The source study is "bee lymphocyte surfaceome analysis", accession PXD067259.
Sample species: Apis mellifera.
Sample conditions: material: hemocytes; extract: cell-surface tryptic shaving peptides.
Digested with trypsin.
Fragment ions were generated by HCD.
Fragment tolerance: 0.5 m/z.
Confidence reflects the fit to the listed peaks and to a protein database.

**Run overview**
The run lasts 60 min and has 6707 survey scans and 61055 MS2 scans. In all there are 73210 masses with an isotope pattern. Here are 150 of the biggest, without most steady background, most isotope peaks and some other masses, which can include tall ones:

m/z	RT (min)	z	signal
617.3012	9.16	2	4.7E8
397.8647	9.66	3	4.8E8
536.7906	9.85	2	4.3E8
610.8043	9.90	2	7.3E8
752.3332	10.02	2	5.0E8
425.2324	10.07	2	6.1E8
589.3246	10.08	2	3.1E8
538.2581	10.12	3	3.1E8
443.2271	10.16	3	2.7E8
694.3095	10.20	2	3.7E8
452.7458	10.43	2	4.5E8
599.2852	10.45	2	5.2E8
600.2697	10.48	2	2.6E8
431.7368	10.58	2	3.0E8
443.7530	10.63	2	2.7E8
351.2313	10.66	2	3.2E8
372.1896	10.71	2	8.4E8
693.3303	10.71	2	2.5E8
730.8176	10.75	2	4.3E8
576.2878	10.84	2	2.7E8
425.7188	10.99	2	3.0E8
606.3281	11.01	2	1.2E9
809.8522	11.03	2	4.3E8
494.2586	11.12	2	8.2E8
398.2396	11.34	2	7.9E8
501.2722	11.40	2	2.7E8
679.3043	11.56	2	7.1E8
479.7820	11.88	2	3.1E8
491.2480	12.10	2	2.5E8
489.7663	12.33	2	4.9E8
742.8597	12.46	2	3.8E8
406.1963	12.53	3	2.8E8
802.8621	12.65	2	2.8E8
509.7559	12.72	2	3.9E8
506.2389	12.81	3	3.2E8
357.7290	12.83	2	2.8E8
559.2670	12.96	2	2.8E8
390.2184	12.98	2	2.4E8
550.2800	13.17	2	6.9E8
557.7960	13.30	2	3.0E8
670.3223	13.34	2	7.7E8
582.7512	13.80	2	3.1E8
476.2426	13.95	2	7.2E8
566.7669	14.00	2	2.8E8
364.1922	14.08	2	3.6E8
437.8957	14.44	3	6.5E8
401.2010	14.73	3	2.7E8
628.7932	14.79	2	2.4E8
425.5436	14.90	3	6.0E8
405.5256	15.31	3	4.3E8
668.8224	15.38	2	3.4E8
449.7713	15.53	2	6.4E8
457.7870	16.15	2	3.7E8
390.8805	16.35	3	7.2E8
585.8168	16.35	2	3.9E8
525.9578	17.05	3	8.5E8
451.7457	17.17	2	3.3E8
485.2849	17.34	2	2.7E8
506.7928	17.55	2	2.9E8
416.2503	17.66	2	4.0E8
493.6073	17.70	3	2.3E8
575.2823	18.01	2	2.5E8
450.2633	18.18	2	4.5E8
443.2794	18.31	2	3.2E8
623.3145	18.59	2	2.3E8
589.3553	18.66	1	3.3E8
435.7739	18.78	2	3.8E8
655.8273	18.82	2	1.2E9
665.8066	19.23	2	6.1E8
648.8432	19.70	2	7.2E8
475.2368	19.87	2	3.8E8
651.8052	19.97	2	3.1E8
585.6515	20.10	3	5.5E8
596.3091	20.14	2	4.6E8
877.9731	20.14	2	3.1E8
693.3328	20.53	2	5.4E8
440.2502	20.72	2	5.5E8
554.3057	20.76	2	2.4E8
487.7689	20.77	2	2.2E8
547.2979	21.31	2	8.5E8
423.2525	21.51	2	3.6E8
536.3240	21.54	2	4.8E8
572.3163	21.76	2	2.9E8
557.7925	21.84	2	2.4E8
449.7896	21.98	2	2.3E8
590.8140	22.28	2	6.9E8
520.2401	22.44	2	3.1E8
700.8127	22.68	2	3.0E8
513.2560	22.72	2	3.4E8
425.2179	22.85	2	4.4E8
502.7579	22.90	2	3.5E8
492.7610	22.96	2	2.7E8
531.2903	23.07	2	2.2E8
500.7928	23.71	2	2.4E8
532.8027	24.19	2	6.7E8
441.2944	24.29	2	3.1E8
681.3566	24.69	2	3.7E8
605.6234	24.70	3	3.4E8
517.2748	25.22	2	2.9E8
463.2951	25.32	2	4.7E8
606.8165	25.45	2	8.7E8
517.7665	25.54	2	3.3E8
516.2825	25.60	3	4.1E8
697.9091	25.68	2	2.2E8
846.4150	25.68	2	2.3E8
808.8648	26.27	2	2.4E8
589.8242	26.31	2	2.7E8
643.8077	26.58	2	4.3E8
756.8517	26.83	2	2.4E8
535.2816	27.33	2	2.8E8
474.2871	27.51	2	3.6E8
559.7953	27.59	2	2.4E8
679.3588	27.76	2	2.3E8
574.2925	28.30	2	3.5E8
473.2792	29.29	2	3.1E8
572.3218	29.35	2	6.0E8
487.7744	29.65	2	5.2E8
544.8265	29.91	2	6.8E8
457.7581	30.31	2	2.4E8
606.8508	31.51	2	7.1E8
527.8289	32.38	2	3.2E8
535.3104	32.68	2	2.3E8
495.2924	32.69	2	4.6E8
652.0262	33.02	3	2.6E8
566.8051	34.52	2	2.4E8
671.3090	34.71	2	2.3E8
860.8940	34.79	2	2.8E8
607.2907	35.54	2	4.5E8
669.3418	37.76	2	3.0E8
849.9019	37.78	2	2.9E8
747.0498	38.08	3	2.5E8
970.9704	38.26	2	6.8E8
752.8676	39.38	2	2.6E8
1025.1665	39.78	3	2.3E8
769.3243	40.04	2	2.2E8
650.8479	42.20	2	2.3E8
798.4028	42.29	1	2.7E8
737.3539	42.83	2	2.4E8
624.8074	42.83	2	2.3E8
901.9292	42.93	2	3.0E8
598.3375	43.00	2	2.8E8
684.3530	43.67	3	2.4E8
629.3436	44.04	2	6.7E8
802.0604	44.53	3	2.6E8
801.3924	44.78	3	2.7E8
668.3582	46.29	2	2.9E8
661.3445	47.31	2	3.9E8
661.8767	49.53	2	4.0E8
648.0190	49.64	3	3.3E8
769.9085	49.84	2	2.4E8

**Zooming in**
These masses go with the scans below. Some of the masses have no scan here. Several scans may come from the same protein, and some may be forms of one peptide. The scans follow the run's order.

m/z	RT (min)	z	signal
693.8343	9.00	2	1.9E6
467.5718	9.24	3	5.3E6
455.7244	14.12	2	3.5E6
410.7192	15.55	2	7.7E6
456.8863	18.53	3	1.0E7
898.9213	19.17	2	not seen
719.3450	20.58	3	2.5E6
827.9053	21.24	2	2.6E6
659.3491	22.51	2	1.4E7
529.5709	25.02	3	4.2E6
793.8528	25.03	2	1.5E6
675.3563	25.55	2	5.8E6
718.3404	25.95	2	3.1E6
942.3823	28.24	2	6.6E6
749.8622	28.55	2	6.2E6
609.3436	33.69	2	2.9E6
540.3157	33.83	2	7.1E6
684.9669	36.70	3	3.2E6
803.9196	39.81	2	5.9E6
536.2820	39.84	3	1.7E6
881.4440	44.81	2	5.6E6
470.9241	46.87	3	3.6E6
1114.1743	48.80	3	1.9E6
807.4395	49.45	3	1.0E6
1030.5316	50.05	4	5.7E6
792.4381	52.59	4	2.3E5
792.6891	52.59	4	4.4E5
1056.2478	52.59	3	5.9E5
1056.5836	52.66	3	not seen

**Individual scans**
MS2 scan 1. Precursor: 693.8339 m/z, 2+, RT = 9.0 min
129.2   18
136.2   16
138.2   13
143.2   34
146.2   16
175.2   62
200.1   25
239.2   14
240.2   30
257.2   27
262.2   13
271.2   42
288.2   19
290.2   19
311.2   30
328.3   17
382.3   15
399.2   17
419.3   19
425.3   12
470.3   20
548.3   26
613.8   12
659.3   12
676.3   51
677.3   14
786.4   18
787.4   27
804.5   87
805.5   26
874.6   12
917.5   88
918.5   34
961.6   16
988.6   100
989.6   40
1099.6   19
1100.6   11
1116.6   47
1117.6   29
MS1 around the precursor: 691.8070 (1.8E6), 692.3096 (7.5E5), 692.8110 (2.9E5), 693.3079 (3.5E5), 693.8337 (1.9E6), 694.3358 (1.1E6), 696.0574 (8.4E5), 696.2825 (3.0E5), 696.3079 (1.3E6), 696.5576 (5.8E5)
Proposed sequence: AAQQAIQQEEDR (prob. 99%)
Source protein: Talin-1 isoform X5 (LOC551272, A0A7M7MTG3)
Peak identities: {"143.2": "b2", "175.2": "y1", "271.2": "b3", "290.2": "y2", "382.3": "b4-NH3", "399.2": "b4", "419.3": "y3", "470.3": "b5", "548.3": "y4", "613.8": "y10-H2O++", "659.3": "y5-NH3", "676.3": "y5", "677.3": "y5 M+1", "786.4": "y6-H2O", "787.4": "y6-NH3", "804.5": "y6", "805.5": "y6 M+1", "917.5": "y7", "918.5": "y7 M+1", "988.6": "y8", "989.6": "y8 M+1", "1099.6": "y9-NH3", "1100.6": "y9-NH3 M+1", "1116.6": "y9", "1117.6": "y9 M+1"}

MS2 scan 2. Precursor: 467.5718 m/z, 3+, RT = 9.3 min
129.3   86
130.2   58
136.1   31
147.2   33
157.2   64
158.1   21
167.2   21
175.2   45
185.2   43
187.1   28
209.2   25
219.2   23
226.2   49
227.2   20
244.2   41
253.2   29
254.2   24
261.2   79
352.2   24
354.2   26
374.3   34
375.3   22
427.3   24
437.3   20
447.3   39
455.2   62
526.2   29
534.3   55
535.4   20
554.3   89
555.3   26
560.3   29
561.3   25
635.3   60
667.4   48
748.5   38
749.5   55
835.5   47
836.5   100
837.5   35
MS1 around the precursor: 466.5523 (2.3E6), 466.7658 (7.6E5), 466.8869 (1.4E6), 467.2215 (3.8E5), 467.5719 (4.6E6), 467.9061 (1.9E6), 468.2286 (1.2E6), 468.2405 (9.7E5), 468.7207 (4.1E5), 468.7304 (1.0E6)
Proposed sequence: TTDHVIVTSGENK (prob. 99%)
Source protein: Glucosidase II subunit alpha (551205, A0A7M7IXJ7)
Peak identities: {"129.3": "y1-H2O", "147.2": "y1", "175.2": "a2", "261.2": "y2", "427.3": "a4", "437.3": "b4-H2O", "447.3": "y4", "455.2": "b4", "534.3": "y5", "535.4": "y5 M+1", "554.3": "b5", "555.3": "b5 M+1", "635.3": "y6", "667.4": "b6"}

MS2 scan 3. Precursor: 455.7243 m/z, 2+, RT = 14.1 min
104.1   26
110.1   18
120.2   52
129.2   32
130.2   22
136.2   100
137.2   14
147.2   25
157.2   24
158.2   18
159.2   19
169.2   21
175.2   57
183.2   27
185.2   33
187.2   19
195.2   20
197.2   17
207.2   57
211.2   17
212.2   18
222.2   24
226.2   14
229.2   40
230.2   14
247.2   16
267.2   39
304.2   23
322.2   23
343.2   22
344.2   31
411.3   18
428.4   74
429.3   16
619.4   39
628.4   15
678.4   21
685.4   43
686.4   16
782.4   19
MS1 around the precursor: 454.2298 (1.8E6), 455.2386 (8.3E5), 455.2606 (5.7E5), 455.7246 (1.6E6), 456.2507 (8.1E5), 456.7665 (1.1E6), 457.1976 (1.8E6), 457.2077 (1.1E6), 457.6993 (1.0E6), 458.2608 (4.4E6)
Proposed sequence: unassigned

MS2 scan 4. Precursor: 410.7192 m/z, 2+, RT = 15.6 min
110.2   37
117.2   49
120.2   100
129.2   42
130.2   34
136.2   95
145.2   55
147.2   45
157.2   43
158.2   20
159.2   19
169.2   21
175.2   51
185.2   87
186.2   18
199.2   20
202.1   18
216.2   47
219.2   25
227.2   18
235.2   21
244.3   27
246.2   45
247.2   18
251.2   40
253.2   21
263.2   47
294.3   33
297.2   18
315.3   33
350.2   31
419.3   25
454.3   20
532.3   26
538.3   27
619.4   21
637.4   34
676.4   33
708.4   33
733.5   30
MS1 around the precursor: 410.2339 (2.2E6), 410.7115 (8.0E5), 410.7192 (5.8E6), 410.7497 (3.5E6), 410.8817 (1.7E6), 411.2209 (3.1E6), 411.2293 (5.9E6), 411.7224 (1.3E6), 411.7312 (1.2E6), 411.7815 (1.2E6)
Proposed sequence: SGGSLRPF (prob. 99%)
Source protein: Glucosidase II subunit alpha (551205, A0A7M7IXJ7)
Peak identities: {"117.2": "a2", "120.2": "imm F", "145.2": "b2", "202.1": "b3", "263.2": "y2", "419.3": "y3", "532.3": "y4", "619.4": "y5", "637.4": "b7-H2O", "676.4": "y6", "733.5": "y7"}

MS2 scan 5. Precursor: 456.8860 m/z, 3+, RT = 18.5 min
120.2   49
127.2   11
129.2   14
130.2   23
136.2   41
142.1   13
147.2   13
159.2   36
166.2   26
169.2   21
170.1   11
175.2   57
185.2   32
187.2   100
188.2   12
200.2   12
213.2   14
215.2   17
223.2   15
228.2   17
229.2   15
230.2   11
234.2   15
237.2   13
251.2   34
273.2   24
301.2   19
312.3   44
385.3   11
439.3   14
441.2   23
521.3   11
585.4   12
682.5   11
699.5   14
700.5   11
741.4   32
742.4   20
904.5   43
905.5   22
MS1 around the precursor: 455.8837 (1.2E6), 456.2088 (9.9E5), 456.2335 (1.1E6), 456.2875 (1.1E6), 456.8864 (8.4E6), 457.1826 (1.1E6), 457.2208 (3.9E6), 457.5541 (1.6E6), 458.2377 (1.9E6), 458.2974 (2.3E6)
Proposed sequence: DVIHYGGWEHR (prob. 99%)
Source protein: Glucosidase II subunit alpha (551205, A0A7M7IXJ7)
Peak identities: {"136.2": "imm Y", "159.2": "imm W", "175.2": "y1", "187.2": "a2", "215.2": "b2", "312.3": "y2", "441.2": "y3", "521.3": "y8++", "741.4": "y6", "904.5": "y7", "905.5": "y7 M+1"}

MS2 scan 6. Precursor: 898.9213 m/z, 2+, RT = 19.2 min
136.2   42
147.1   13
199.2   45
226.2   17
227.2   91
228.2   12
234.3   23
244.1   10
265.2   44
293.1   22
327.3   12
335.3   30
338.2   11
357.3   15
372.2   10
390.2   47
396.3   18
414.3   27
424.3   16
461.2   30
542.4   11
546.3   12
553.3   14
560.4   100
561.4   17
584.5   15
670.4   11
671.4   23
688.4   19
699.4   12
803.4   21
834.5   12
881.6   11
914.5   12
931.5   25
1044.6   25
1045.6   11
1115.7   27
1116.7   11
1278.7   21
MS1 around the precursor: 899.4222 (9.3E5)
Proposed sequence: YEPEYALQDQPQTSK (prob. 99%)
Source protein: Glucosidase II subunit alpha (551205, A0A7M7IXJ7)
Peak identities: {"147.1": "y1", "234.3": "y2", "265.2": "a2", "293.1": "b2", "335.3": "y3", "372.2": "b3-H2O", "390.2": "b3", "542.4": "y5-H2O", "560.4": "y5", "561.4": "y5 M+1", "670.4": "y6-H2O", "671.4": "y6-NH3", "688.4": "y6", "803.4": "y7", "914.5": "y8-NH3", "931.5": "y8", "1044.6": "y9", "1045.6": "y9 M+1", "1115.7": "y10", "1116.7": "y10 M+1", "1278.7": "y11"}

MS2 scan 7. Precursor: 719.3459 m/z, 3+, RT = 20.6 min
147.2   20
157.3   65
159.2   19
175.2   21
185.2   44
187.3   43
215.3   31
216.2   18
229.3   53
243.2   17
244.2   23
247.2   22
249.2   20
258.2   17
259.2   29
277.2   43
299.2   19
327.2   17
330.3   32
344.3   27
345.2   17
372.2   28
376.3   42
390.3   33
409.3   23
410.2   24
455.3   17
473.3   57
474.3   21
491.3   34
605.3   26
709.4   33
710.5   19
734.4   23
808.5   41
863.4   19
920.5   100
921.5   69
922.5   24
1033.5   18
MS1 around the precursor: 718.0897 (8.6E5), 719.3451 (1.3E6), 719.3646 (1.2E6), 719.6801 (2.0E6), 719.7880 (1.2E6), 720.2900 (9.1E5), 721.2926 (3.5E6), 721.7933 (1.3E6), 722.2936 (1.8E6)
Proposed sequence: VGEASHQVLTTIGEENDSNR (prob. 99%)
Source protein: Talin-1 isoform X5 (LOC551272, A0A7M7MTG3)
Peak identities: {"157.3": "b2", "175.2": "y1", "258.2": "a3", "376.3": "y3", "473.3": "y4-H2O", "491.3": "y4", "605.3": "y5", "709.4": "b7", "710.5": "b7 M+1", "734.4": "y6", "808.5": "b8", "863.4": "y7", "920.5": "y8", "921.5": "y8 M+1", "1033.5": "y9"}

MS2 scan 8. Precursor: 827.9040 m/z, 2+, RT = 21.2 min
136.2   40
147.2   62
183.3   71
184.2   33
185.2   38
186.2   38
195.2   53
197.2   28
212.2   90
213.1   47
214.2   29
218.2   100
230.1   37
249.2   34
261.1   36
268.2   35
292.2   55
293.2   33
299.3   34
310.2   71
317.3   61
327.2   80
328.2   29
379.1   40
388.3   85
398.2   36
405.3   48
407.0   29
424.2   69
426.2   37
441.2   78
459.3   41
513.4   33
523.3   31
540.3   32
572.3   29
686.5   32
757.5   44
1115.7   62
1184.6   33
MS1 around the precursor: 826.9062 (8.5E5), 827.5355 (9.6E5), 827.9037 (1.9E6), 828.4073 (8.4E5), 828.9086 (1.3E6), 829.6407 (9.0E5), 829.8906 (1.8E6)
Proposed sequence: NPDNVDNEANLAAVAK (prob. 99%)
Source protein: Talin-1 isoform X5 (LOC551272, A0A7M7MTG3)
Peak identities: {"147.2": "y1", "195.2": "b2-NH3", "212.2": "b2", "218.2": "y2", "299.3": "a3 or y3-H2O", "310.2": "b3-NH3", "317.3": "y3", "327.2": "b3", "388.3": "y4", "424.2": "b4-NH3", "441.2": "b4", "459.3": "y5", "523.3": "b5-NH3", "540.3": "b5", "572.3": "y6", "686.5": "y7", "757.5": "y8", "1115.7": "y11"}

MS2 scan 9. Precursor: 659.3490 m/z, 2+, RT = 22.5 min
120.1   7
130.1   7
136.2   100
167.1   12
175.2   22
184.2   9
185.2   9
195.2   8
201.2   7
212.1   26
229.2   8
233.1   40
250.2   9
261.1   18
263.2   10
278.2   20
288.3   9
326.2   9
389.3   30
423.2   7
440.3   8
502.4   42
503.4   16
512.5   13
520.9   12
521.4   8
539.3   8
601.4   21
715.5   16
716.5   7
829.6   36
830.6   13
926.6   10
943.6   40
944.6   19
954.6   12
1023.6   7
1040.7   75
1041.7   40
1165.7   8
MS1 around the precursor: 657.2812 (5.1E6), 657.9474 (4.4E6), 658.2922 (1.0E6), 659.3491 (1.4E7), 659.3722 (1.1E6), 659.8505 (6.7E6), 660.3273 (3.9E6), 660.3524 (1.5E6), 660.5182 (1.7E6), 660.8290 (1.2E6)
Proposed sequence: YNPNNNVLTIR (prob. 99%)
Source protein: Glucosidase II subunit alpha (551205, A0A7M7IXJ7)
Peak identities: {"175.2": "y1", "250.2": "a2", "261.1": "b2-NH3", "278.2": "b2", "288.3": "y2", "389.3": "y3", "502.4": "y4", "503.4": "y4 M+1", "520.9": "y9++", "601.4": "y5", "715.5": "y6", "716.5": "y6 M+1", "829.6": "y7", "830.6": "y7 M+1", "926.6": "y8-NH3", "943.6": "y8", "944.6": "y8 M+1", "1023.6": "y9-NH3", "1040.7": "y9", "1041.7": "y9 M+1"}

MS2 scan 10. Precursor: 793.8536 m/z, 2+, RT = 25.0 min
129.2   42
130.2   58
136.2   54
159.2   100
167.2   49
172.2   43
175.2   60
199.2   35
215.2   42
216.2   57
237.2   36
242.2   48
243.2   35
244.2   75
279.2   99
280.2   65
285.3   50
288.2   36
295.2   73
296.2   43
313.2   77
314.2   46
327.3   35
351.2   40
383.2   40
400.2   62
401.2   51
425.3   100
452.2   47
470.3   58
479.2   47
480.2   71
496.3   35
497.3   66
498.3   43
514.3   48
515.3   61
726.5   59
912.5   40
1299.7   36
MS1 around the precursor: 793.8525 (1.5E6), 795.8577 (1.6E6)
Proposed sequence: WTGDNTADWDHLR (prob. 99%)
Source protein: Glucosidase II subunit alpha (551205, A0A7M7IXJ7)
Peak identities: {"175.2": "y1", "288.2": "y2 or b2", "327.3": "b3-H2O", "425.3": "y3", "726.5": "y5", "912.5": "y7", "1299.7": "y11"}

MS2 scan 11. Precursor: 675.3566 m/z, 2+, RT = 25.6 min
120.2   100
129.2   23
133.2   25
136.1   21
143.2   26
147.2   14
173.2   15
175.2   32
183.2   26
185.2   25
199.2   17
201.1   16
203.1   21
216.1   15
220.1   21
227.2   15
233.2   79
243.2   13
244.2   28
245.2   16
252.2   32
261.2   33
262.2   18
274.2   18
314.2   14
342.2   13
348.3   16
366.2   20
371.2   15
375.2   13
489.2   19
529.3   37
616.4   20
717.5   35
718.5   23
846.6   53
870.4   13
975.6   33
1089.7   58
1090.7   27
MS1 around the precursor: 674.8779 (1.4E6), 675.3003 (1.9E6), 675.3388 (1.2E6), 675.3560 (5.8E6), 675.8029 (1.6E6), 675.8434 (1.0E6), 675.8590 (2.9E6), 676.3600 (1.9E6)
Proposed sequence: LFNEETTQIVR (prob. 99%)
Source protein: Glucosidase II subunit alpha (551205, A0A7M7IXJ7)
Peak identities: {"120.2": "imm F", "175.2": "y1", "233.2": "a2", "243.2": "b2-H2O", "261.2": "b2", "274.2": "y2", "375.2": "b3", "616.4": "y5", "717.5": "y6", "846.6": "y7", "975.6": "y8", "1089.7": "y9", "1090.7": "y9 M+1"}

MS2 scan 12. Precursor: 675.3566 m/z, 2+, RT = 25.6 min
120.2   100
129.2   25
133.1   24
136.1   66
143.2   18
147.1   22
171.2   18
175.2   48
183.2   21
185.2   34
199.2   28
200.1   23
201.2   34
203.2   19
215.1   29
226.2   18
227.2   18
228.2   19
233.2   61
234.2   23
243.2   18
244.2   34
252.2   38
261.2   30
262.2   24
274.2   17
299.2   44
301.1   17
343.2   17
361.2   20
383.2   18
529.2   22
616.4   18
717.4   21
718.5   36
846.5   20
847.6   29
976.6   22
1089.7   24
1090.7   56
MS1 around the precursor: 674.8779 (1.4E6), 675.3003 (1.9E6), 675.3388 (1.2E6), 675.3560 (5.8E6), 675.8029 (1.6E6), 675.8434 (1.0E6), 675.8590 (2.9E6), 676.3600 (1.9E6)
The same precursor as scan 11 and at about the same time. Shared peaks include scan 11's b2, y1, y2, y7 and y9.
Proposed sequence: LFNEETTQIVR (prob. 99%)
Source protein: Glucosidase II subunit alpha (551205, A0A7M7IXJ7)
Peak identities: {"120.2": "imm F", "175.2": "y1", "233.2": "a2", "243.2": "b2-H2O", "261.2": "b2", "274.2": "y2", "616.4": "y5 or b5-NH3", "717.4": "y6 or b6-NH3", "846.5": "y7", "1089.7": "y9"}

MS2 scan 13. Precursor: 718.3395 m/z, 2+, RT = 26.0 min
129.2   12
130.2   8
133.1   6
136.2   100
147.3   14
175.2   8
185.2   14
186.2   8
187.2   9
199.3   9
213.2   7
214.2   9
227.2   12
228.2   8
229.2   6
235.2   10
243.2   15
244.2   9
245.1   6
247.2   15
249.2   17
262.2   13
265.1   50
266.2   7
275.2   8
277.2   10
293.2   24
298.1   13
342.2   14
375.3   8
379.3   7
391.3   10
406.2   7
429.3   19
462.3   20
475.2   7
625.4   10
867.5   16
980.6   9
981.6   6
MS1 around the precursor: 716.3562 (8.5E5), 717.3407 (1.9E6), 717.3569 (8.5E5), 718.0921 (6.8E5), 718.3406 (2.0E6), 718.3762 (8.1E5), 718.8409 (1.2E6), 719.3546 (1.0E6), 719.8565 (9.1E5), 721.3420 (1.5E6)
Proposed sequence: EYYINQYSLDK (prob. 99%)
Source protein: Glucosidase II subunit alpha (551205, A0A7M7IXJ7)
Peak identities: {"129.2": "y1-H2O", "136.2": "imm Y", "147.3": "y1", "262.2": "y2", "265.1": "a2", "275.2": "b2-H2O", "293.2": "b2", "375.3": "y3", "462.3": "y4", "625.4": "y5", "867.5": "y7", "980.6": "y8", "981.6": "y8 M+1"}

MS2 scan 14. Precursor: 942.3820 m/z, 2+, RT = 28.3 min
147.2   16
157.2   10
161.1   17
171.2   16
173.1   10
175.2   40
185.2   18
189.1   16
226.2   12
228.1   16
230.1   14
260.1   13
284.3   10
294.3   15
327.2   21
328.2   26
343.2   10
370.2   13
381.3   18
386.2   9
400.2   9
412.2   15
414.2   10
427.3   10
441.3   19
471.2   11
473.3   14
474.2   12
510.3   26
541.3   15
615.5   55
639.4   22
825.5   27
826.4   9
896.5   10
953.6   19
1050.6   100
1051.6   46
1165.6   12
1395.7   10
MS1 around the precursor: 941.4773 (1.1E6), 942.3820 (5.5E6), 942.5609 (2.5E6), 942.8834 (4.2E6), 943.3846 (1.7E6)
Proposed sequence: TSGDGADDDPGAWEESFK (prob. 99%)
Source protein: Glucosidase II subunit alpha (551205, A0A7M7IXJ7)
Peak identities: {"147.2": "y1", "161.1": "a2", "171.2": "b2-H2O", "189.1": "b2", "228.1": "b3-H2O", "294.3": "y2", "343.2": "b4-H2O", "381.3": "y3", "400.2": "b5-H2O", "471.2": "b6-H2O", "510.3": "y4", "639.4": "y5", "825.5": "y6", "826.4": "y6 M+1", "896.5": "y7", "953.6": "y8", "1050.6": "y9", "1051.6": "y9 M+1", "1165.6": "y10", "1395.7": "y12"}

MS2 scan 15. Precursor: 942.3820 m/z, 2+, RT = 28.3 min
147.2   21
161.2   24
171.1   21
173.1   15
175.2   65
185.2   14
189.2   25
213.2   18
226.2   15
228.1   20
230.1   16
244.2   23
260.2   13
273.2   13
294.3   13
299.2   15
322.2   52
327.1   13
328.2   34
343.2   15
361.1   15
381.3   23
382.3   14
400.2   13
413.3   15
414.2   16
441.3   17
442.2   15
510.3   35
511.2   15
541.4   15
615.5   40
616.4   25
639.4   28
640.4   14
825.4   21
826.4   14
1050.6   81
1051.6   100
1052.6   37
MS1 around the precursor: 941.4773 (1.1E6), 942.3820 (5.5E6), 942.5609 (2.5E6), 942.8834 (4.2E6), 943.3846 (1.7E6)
The same precursor as scan 14 and at about the same time. Recurring here: scan 14's b2, y1, y2, y3, y4, y5, y6 and y9.
Proposed sequence: TSGDGADDDPGAWEESFK (prob. 99%)
Source protein: Glucosidase II subunit alpha (551205, A0A7M7IXJ7)
Peak identities: {"147.2": "y1", "161.2": "a2", "171.1": "b2-H2O", "189.2": "b2", "228.1": "b3-H2O", "294.3": "y2", "343.2": "b4-H2O", "361.1": "b4", "381.3": "y3", "400.2": "b5-H2O", "510.3": "y4", "511.2": "y4 M+1", "639.4": "y5", "640.4": "y5 M+1", "825.4": "y6", "826.4": "y6 M+1", "1050.6": "y9"}

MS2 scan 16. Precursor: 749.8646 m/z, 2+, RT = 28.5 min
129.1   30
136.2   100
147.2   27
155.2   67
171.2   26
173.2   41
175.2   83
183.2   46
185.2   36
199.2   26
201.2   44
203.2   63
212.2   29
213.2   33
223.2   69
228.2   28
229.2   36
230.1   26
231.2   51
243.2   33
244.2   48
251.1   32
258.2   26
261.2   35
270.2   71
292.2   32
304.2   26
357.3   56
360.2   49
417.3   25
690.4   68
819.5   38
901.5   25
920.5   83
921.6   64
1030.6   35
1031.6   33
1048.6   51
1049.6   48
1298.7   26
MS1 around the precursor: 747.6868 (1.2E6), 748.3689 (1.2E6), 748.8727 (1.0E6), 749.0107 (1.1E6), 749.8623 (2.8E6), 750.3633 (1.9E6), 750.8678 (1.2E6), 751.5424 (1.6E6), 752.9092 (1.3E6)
Proposed sequence: LSSYQTESWLER (prob. 98%)
Source protein: Glucosidase II subunit alpha (551205, A0A7M7IXJ7)
Peak identities: {"136.2": "imm Y", "173.2": "a2", "175.2": "y1", "183.2": "b2-H2O", "201.2": "b2", "270.2": "b3-H2O", "304.2": "y2", "417.3": "y3", "690.4": "y5", "819.5": "y6", "920.5": "y7", "1048.6": "y8", "1298.7": "y10"}

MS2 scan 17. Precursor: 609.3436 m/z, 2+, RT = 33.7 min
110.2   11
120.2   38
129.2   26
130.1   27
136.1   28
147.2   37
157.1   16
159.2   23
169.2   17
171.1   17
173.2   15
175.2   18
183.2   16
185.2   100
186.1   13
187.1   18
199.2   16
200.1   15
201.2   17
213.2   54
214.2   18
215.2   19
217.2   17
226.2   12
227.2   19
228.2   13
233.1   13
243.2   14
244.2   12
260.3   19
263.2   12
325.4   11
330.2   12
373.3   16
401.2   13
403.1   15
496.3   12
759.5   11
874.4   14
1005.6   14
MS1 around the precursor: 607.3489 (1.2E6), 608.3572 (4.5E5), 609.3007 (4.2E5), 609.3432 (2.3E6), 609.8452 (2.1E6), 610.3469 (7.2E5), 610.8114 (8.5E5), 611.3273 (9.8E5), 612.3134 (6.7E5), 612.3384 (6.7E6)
Proposed sequence: VLMTADDVILK (prob. 99%)
Source protein: Talin-1 isoform X5 (LOC551272, A0A7M7MTG3)
Peak identities: {"129.2": "y1-H2O", "130.1": "y1-NH3", "147.2": "y1", "185.2": "a2", "213.2": "b2", "243.2": "y2-NH3", "260.3": "y2", "373.3": "y3", "874.4": "y8", "1005.6": "y9"}

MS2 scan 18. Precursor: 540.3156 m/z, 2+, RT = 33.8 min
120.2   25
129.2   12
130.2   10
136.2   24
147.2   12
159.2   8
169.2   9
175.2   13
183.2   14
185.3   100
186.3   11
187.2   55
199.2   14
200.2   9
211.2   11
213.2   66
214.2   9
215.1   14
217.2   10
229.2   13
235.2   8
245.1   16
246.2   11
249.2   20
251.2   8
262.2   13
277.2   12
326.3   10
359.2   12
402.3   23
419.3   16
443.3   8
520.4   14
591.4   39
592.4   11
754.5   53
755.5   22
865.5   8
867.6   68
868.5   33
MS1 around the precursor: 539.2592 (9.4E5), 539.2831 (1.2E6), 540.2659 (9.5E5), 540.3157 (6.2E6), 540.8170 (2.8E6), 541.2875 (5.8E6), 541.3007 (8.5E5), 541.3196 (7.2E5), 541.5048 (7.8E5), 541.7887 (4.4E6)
Proposed sequence: VILYATPFR (prob. 99%)
Source protein: Glucosidase II subunit alpha (551205, A0A7M7IXJ7)
Peak identities: {"120.2": "imm F", "136.2": "imm Y", "175.2": "y1", "185.3": "a2", "213.2": "b2", "326.3": "b3", "402.3": "y3-NH3", "419.3": "y3", "520.4": "y4", "591.4": "y5", "592.4": "y5 M+1", "754.5": "y6", "755.5": "y6 M+1", "867.6": "y7", "868.5": "y7 M+1"}

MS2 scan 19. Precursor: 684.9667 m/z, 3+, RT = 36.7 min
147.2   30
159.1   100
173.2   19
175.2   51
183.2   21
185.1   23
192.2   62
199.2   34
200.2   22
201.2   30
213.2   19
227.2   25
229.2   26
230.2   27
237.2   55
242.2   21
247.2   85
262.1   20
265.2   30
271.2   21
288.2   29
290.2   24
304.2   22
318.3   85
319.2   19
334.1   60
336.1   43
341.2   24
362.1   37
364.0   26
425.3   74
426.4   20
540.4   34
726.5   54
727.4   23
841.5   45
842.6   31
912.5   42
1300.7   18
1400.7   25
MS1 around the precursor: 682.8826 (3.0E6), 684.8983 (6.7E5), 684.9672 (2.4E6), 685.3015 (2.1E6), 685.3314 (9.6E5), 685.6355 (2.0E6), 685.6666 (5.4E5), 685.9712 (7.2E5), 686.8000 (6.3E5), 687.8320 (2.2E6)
Against scan 10, the neutral mass is about 466.19 Da heavier. Shared peaks include scan 10's y1, y3, y5 and y7.
Proposed sequence: YTAMWTGDNTADWDHLR (prob. 99%)
Source protein: Glucosidase II subunit alpha (551205, A0A7M7IXJ7)
Peak identities: {"159.1": "imm W", "175.2": "y1", "213.2": "y3++", "237.2": "a2", "247.2": "b2-H2O", "265.2": "b2", "288.2": "y2", "318.3": "b3-H2O", "336.1": "b3", "364.0": "y5++", "425.3": "y3", "426.4": "y3 M+1", "540.4": "y4", "726.5": "y5", "727.4": "y5 M+1", "841.5": "y6", "842.6": "y6 M+1", "912.5": "y7", "1400.7": "y12"}

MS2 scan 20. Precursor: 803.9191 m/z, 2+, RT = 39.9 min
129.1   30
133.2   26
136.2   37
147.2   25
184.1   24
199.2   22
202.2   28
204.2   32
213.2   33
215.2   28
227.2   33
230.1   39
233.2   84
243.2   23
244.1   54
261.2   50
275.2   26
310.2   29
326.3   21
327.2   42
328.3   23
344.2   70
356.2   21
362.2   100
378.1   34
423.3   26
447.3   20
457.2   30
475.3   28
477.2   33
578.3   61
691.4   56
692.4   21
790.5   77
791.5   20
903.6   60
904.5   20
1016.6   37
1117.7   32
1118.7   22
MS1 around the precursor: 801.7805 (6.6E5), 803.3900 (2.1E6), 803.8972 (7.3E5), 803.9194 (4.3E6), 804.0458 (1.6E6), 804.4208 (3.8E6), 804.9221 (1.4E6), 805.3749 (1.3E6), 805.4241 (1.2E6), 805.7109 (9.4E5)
Proposed sequence: NDPYTLIVITDSAGK (prob. 99%)
Source protein: Glucosidase II subunit alpha (551205, A0A7M7IXJ7)
Peak identities: {"129.1": "y1-H2O", "136.2": "imm Y", "147.2": "y1", "202.2": "a2", "204.2": "y2", "213.2": "b2-NH3", "230.1": "b2", "275.2": "y3", "310.2": "b3-NH3", "327.2": "b3", "362.2": "y4", "477.2": "y5", "578.3": "y6", "691.4": "y7", "692.4": "y7 M+1", "790.5": "y8", "791.5": "y8 M+1", "903.6": "y9", "904.5": "y9 M+1", "1016.6": "y10", "1117.7": "y11", "1118.7": "y11 M+1"}

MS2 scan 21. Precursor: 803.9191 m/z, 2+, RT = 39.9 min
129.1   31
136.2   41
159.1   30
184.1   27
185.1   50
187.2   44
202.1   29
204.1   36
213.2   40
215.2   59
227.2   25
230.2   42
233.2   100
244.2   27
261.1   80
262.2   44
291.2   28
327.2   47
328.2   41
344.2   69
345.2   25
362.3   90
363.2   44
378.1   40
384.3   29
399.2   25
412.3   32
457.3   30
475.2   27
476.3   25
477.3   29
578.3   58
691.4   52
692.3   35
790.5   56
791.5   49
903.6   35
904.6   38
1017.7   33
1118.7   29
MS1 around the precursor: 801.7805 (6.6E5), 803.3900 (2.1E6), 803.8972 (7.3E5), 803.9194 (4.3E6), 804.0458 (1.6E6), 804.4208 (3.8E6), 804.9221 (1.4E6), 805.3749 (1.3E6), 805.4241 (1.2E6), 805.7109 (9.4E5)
Same precursor as scan 20 and at about the same time. Recurring here: that scan's b3, y2, y4, y5, y6, y7, y8 and y9.
Proposed sequence: NDPYTLIVITDSAGK (prob. 99%)
Source protein: Glucosidase II subunit alpha (551205, A0A7M7IXJ7)
Peak identities: {"129.1": "y1-H2O", "136.2": "imm Y", "202.1": "a2", "204.1": "y2", "213.2": "b2-NH3", "230.2": "b2", "327.2": "b3", "362.3": "y4", "477.3": "y5", "578.3": "y6", "691.4": "y7", "790.5": "y8", "903.6": "y9"}

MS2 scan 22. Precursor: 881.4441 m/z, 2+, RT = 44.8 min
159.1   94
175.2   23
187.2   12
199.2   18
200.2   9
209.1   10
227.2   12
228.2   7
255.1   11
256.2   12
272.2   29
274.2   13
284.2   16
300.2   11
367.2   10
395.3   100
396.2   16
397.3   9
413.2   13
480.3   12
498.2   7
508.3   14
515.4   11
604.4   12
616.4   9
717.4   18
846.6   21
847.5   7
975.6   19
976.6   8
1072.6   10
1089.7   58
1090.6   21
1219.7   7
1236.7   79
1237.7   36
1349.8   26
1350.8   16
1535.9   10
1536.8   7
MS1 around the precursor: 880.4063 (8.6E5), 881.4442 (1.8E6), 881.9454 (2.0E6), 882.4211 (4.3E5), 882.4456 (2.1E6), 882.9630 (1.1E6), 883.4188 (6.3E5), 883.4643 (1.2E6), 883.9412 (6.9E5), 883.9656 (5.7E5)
Against scan 11, the neutral mass is about 412.18 Da heavier. Recurring here: scan 11's y1, y2, y5, y6, y7, y8 and y9.
Proposed sequence: EPWLFNEETTQIVR (prob. 99%)
Source protein: Glucosidase II subunit alpha (551205, A0A7M7IXJ7)
Peak identities: {"159.1": "imm W", "175.2": "y1", "199.2": "a2", "209.1": "b2-H2O", "227.2": "b2", "256.2": "y2-H2O", "274.2": "y2", "395.3": "b3-H2O", "396.2": "b3-H2O M+1", "413.2": "b3", "508.3": "b4-H2O", "515.4": "y4", "616.4": "y5", "717.4": "y6", "846.6": "y7", "847.5": "y7 M+1", "975.6": "y8", "976.6": "y8 M+1", "1072.6": "y9-NH3", "1089.7": "y9", "1090.6": "y9 M+1", "1236.7": "y10", "1237.7": "y10 M+1", "1349.8": "y11", "1350.8": "y11 M+1", "1535.9": "y12", "1536.8": "y12 M+1"}

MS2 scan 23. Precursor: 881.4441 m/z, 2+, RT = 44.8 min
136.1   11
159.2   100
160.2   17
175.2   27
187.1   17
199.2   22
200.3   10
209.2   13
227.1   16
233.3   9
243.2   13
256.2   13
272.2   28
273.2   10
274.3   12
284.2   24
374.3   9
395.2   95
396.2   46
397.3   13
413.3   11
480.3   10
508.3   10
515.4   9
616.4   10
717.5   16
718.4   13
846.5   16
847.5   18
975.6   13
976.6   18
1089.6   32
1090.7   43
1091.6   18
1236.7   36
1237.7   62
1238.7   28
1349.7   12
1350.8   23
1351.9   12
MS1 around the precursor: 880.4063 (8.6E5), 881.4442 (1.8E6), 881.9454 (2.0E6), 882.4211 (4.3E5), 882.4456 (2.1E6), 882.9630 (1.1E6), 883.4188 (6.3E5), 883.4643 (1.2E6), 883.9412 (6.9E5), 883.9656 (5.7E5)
The same precursor as scan 22 and at about the same time. Recurring here: scan 22's y4, y5, y6, y7, y8, y9, y10 and y11.
Proposed sequence: EPWLFNEETTQIVR (prob. 99%)
Source protein: Glucosidase II subunit alpha (551205, A0A7M7IXJ7)
Peak identities: {"159.2": "imm W", "175.2": "y1", "199.2": "a2", "209.2": "b2-H2O", "227.1": "b2", "256.2": "y2-H2O", "274.3": "y2", "395.2": "b3-H2O", "413.3": "b3", "508.3": "b4-H2O", "515.4": "y4", "616.4": "y5", "717.5": "y6", "846.5": "y7", "975.6": "y8", "1089.6": "y9", "1236.7": "y10", "1349.7": "y11"}

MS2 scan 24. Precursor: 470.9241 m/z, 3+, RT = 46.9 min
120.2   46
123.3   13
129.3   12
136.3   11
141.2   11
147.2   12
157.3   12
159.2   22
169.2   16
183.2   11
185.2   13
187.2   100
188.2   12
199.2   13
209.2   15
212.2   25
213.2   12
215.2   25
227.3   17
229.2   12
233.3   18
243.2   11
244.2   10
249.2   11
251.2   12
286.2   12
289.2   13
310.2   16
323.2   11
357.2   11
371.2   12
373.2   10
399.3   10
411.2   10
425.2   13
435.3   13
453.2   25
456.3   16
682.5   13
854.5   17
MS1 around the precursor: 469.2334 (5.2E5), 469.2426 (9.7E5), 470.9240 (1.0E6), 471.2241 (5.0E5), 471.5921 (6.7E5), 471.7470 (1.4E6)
Proposed sequence: DVASALGDLIHATK (prob. 99%)
Source protein: Talin-1 isoform X5 (LOC551272, A0A7M7MTG3)
Peak identities: {"147.2": "y1", "187.2": "a2", "215.2": "b2", "286.2": "b3", "373.2": "b4", "399.3": "y7++", "456.3": "y4", "682.5": "y6", "854.5": "y8"}

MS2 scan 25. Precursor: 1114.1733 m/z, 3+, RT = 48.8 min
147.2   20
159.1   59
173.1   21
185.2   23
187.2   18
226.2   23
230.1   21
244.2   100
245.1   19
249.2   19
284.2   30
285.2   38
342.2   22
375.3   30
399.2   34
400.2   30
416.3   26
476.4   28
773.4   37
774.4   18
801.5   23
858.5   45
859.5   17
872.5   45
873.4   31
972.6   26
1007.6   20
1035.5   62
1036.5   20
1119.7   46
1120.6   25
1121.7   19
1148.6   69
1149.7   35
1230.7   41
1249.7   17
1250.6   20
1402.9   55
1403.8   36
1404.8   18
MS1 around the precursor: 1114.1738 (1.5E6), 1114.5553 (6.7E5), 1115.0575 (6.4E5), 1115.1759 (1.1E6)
Proposed sequence: FHGTTNDVYIWNDMNEPSVFNGPEVTMPK picked at isotope +1 (prob. 90%)
Source protein: Glucosidase II subunit alpha (551205, A0A7M7IXJ7)
Peak identities: {"147.2": "y1", "159.1": "imm W", "226.2": "y2-H2O", "244.2": "y2", "285.2": "b2", "342.2": "b3", "375.3": "y3", "476.4": "y4", "773.4": "b7", "774.4": "b7 M+1", "801.5": "y7", "858.5": "y8", "859.5": "y8 M+1", "872.5": "b8", "873.4": "b8 M+1", "972.6": "y9", "1007.6": "a9", "1035.5": "b9", "1036.5": "b9 M+1", "1119.7": "y10", "1120.6": "y10 M+1", "1148.6": "b10", "1149.7": "b10 M+1", "1402.9": "y13", "1403.8": "y13 M+1"}

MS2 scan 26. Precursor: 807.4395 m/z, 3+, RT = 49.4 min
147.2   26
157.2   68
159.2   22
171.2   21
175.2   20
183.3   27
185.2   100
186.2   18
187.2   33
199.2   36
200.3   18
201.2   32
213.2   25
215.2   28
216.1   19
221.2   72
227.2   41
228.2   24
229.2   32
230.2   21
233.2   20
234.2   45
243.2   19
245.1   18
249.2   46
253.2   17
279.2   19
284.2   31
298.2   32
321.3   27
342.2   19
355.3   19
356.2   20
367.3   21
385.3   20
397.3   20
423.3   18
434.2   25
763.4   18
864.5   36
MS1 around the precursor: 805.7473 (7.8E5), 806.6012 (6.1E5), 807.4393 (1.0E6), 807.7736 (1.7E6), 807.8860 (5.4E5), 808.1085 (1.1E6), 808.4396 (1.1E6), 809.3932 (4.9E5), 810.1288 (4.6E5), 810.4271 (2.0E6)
Proposed sequence: ALLSTITAGHEVIHIAETELSSK (prob. 90%)
Source protein: Talin-1 isoform X5 (LOC551272, A0A7M7MTG3)
Peak identities: {"147.2": "y1", "157.2": "a2", "185.2": "b2", "234.2": "y2", "298.2": "b3", "321.3": "y3", "367.3": "b4-H2O", "385.3": "b4", "397.3": "y7++", "434.2": "y4", "864.5": "y8"}

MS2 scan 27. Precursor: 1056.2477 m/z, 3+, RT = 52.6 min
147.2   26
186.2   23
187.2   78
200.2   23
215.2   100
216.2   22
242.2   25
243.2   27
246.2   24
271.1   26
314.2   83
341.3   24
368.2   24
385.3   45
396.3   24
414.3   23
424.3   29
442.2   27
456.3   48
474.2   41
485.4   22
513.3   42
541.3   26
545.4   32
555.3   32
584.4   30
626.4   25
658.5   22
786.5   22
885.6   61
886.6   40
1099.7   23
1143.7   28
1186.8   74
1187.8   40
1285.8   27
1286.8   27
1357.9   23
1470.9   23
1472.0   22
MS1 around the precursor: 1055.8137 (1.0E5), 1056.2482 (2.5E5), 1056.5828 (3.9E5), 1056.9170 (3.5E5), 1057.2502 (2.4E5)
Proposed sequence: TLVAGAASSQEQLAVAAQNAVSTIVQLAEVVK (prob. 99%)
Source protein: Talin-1 isoform X5 (LOC551272, A0A7M7MTG3)
Peak identities: {"147.2": "y1", "187.2": "a2", "215.2": "b2", "246.2": "y2", "314.2": "b3", "368.2": "b4-NH3", "385.3": "b4", "424.3": "b5-H2O", "442.2": "b5", "474.2": "y4", "485.4": "a6", "513.3": "b6", "545.4": "y5", "584.4": "b7", "658.5": "y6", "786.5": "y7", "885.6": "y8", "1099.7": "y10", "1143.7": "b12", "1186.8": "y11", "1187.8": "y11 M+1", "1285.8": "y12", "1286.8": "y12 M+1", "1470.9": "y14", "1472.0": "y14 M+1"}

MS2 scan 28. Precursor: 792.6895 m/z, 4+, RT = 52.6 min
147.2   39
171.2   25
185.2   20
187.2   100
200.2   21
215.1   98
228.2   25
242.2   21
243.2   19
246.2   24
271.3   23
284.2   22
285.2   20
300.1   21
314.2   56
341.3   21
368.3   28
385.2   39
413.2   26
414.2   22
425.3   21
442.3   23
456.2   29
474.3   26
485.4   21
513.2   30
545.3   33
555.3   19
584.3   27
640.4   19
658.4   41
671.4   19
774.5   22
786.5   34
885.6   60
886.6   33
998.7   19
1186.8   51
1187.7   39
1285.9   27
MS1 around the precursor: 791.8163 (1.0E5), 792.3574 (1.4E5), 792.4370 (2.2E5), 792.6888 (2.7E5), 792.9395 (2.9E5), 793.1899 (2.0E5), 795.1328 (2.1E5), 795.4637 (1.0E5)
Proposed sequence: TLVAGAASSQEQLAVAAQNAVSTIVQLAEVVK picked at isotope +1 (prob. 98%)
Source protein: Talin-1 isoform X5 (LOC551272, A0A7M7MTG3)
Peak identities: {"147.2": "y1", "187.2": "a2", "215.1": "b2", "228.2": "y2-H2O", "246.2": "y2", "314.2": "b3", "368.3": "b4-NH3", "385.2": "b4", "425.3": "b5-NH3", "442.3": "b5", "456.2": "y4-H2O", "474.3": "y4", "513.2": "b6", "545.3": "y5", "584.3": "b7", "640.4": "y6-H2O", "658.4": "y6", "671.4": "b8", "786.5": "y7", "885.6": "y8", "886.6": "y8 M+1", "998.7": "y9", "1186.8": "y11", "1187.7": "y11 M+1", "1285.9": "y12"}

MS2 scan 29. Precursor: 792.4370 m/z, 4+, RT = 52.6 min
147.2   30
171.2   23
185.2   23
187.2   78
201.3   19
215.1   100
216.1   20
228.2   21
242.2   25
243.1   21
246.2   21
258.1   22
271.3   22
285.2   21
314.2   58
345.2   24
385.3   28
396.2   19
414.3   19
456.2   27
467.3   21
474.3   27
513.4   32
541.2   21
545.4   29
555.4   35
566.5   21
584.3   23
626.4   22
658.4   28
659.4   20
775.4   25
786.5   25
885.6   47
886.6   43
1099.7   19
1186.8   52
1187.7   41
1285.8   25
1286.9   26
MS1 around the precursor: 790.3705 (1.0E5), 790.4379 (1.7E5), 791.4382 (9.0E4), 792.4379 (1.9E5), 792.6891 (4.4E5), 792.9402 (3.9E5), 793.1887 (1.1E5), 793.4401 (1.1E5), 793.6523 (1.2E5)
Same neutral mass as scan 27, in a different charge state and at about the same time. Recurring here: scan 27's y4, y5, y6, y7, y8, y10, y11 and y12.
Proposed sequence: TLVAGAASSQEQLAVAAQNAVSTIVQLAEVVK (prob. 99%)
Source protein: Talin-1 isoform X5 (LOC551272, A0A7M7MTG3)
Peak identities: {"147.2": "y1", "187.2": "a2", "215.1": "b2", "228.2": "y2-H2O", "246.2": "y2", "314.2": "b3", "345.2": "y3", "385.3": "b4", "414.3": "a5", "456.2": "y4-H2O", "474.3": "y4", "513.4": "b6", "545.4": "y5", "584.3": "b7", "658.4": "y6", "786.5": "y7", "885.6": "y8", "1099.7": "y10", "1186.8": "y11", "1187.7": "y11 M+1", "1285.8": "y12"}

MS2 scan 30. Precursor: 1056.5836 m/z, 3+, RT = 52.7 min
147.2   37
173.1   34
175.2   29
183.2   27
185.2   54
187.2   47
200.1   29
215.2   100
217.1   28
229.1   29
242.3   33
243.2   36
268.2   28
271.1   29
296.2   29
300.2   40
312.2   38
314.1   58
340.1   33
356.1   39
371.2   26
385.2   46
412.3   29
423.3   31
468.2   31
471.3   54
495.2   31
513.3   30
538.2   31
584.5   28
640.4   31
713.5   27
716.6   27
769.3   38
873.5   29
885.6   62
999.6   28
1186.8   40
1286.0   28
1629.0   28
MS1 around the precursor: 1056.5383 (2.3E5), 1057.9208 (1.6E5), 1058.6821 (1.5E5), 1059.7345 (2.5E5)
Proposed sequence: TLVAGAASSQEQLAVAAQNAVSTIVQLAEVVK picked at isotope +1 (prob. 90%)
Source protein: Talin-1 isoform X5 (LOC551272, A0A7M7MTG3)
Peak identities: {"147.2": "y1", "173.1": "y3++", "187.2": "a2", "215.2": "b2", "296.2": "b3-H2O", "314.1": "b3", "385.2": "b4", "513.3": "b6", "584.5": "b7", "885.6": "y8", "1186.8": "y11", "1286.0": "y12"}

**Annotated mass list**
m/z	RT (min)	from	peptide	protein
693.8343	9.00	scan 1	AAQQAIQQEEDR	Talin-1 isoform X5 (A0A7M7MTG3)
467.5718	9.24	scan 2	TTDHVIVTSGENK	Glucosidase II subunit alpha (A0A7M7IXJ7)
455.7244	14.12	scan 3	unassigned	-
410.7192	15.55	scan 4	SGGSLRPF	Glucosidase II subunit alpha (A0A7M7IXJ7)
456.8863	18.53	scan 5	DVIHYGGWEHR	Glucosidase II subunit alpha (A0A7M7IXJ7)
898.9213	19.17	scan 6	YEPEYALQDQPQTSK	Glucosidase II subunit alpha (A0A7M7IXJ7)
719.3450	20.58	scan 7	VGEASHQVLTTIGEENDSNR	Talin-1 isoform X5 (A0A7M7MTG3)
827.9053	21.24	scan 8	NPDNVDNEANLAAVAK	Talin-1 isoform X5 (A0A7M7MTG3)
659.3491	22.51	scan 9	YNPNNNVLTIR	Glucosidase II subunit alpha (A0A7M7IXJ7)
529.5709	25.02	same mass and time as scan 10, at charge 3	WTGDNTADWDHLR	Glucosidase II subunit alpha (A0A7M7IXJ7)
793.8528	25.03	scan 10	WTGDNTADWDHLR	Glucosidase II subunit alpha (A0A7M7IXJ7)
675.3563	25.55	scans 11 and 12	LFNEETTQIVR	Glucosidase II subunit alpha (A0A7M7IXJ7)
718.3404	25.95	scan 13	EYYINQYSLDK	Glucosidase II subunit alpha (A0A7M7IXJ7)
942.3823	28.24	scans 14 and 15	TSGDGADDDPGAWEESFK	Glucosidase II subunit alpha (A0A7M7IXJ7)
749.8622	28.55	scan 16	LSSYQTESWLER	Glucosidase II subunit alpha (A0A7M7IXJ7)
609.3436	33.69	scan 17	VLMTADDVILK	Talin-1 isoform X5 (A0A7M7MTG3)
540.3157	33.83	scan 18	VILYATPFR	Glucosidase II subunit alpha (A0A7M7IXJ7)
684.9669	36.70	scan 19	YTAMWTGDNTADWDHLR	Glucosidase II subunit alpha (A0A7M7IXJ7)
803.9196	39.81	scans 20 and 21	NDPYTLIVITDSAGK	Glucosidase II subunit alpha (A0A7M7IXJ7)
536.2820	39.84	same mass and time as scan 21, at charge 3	NDPYTLIVITDSAGK	Glucosidase II subunit alpha (A0A7M7IXJ7)
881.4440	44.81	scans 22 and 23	EPWLFNEETTQIVR	Glucosidase II subunit alpha (A0A7M7IXJ7)
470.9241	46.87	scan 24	DVASALGDLIHATK	Talin-1 isoform X5 (A0A7M7MTG3)
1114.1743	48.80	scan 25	FHGTTNDVYIWNDMNEPSVFNGPEVTMPK picked at isotope +1	Glucosidase II subunit alpha (A0A7M7IXJ7)
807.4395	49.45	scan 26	ALLSTITAGHEVIHIAETELSSK	Talin-1 isoform X5 (A0A7M7MTG3)
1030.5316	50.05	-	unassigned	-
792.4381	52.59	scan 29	TLVAGAASSQEQLAVAAQNAVSTIVQLAEVVK	Talin-1 isoform X5 (A0A7M7MTG3)
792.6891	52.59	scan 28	TLVAGAASSQEQLAVAAQNAVSTIVQLAEVVK picked at isotope +1	Talin-1 isoform X5 (A0A7M7MTG3)
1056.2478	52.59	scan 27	TLVAGAASSQEQLAVAAQNAVSTIVQLAEVVK	Talin-1 isoform X5 (A0A7M7MTG3)
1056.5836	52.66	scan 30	TLVAGAASSQEQLAVAAQNAVSTIVQLAEVVK picked at isotope +1	Talin-1 isoform X5 (A0A7M7MTG3)

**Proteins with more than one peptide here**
- Scans 1, 7, 8, 17, 24, 26, 27, 28, 29 and 30: 7 peptides of Talin-1 isoform X5 (LOC551272, A0A7M7MTG3). These scans cover residues 517-539, 666-685, 1174-1184, 1198-1213, 2055-2086, 2109-2122 and 2546-2557 of its 2684 residues.
- Scans 2, 4, 5, 6, 9, 10, 11, 12, 13, 14, 15, 16, 18, 19, 20, 21, 22, 23 and 25: 15 peptides of Glucosidase II subunit alpha (551205, A0A7M7IXJ7). These scans cover residues 111-125, 132-153, 202-219, 506-556, 578-585, 598-614, 672-685, 813-827, 867-878 and 907-917 of its 933 residues.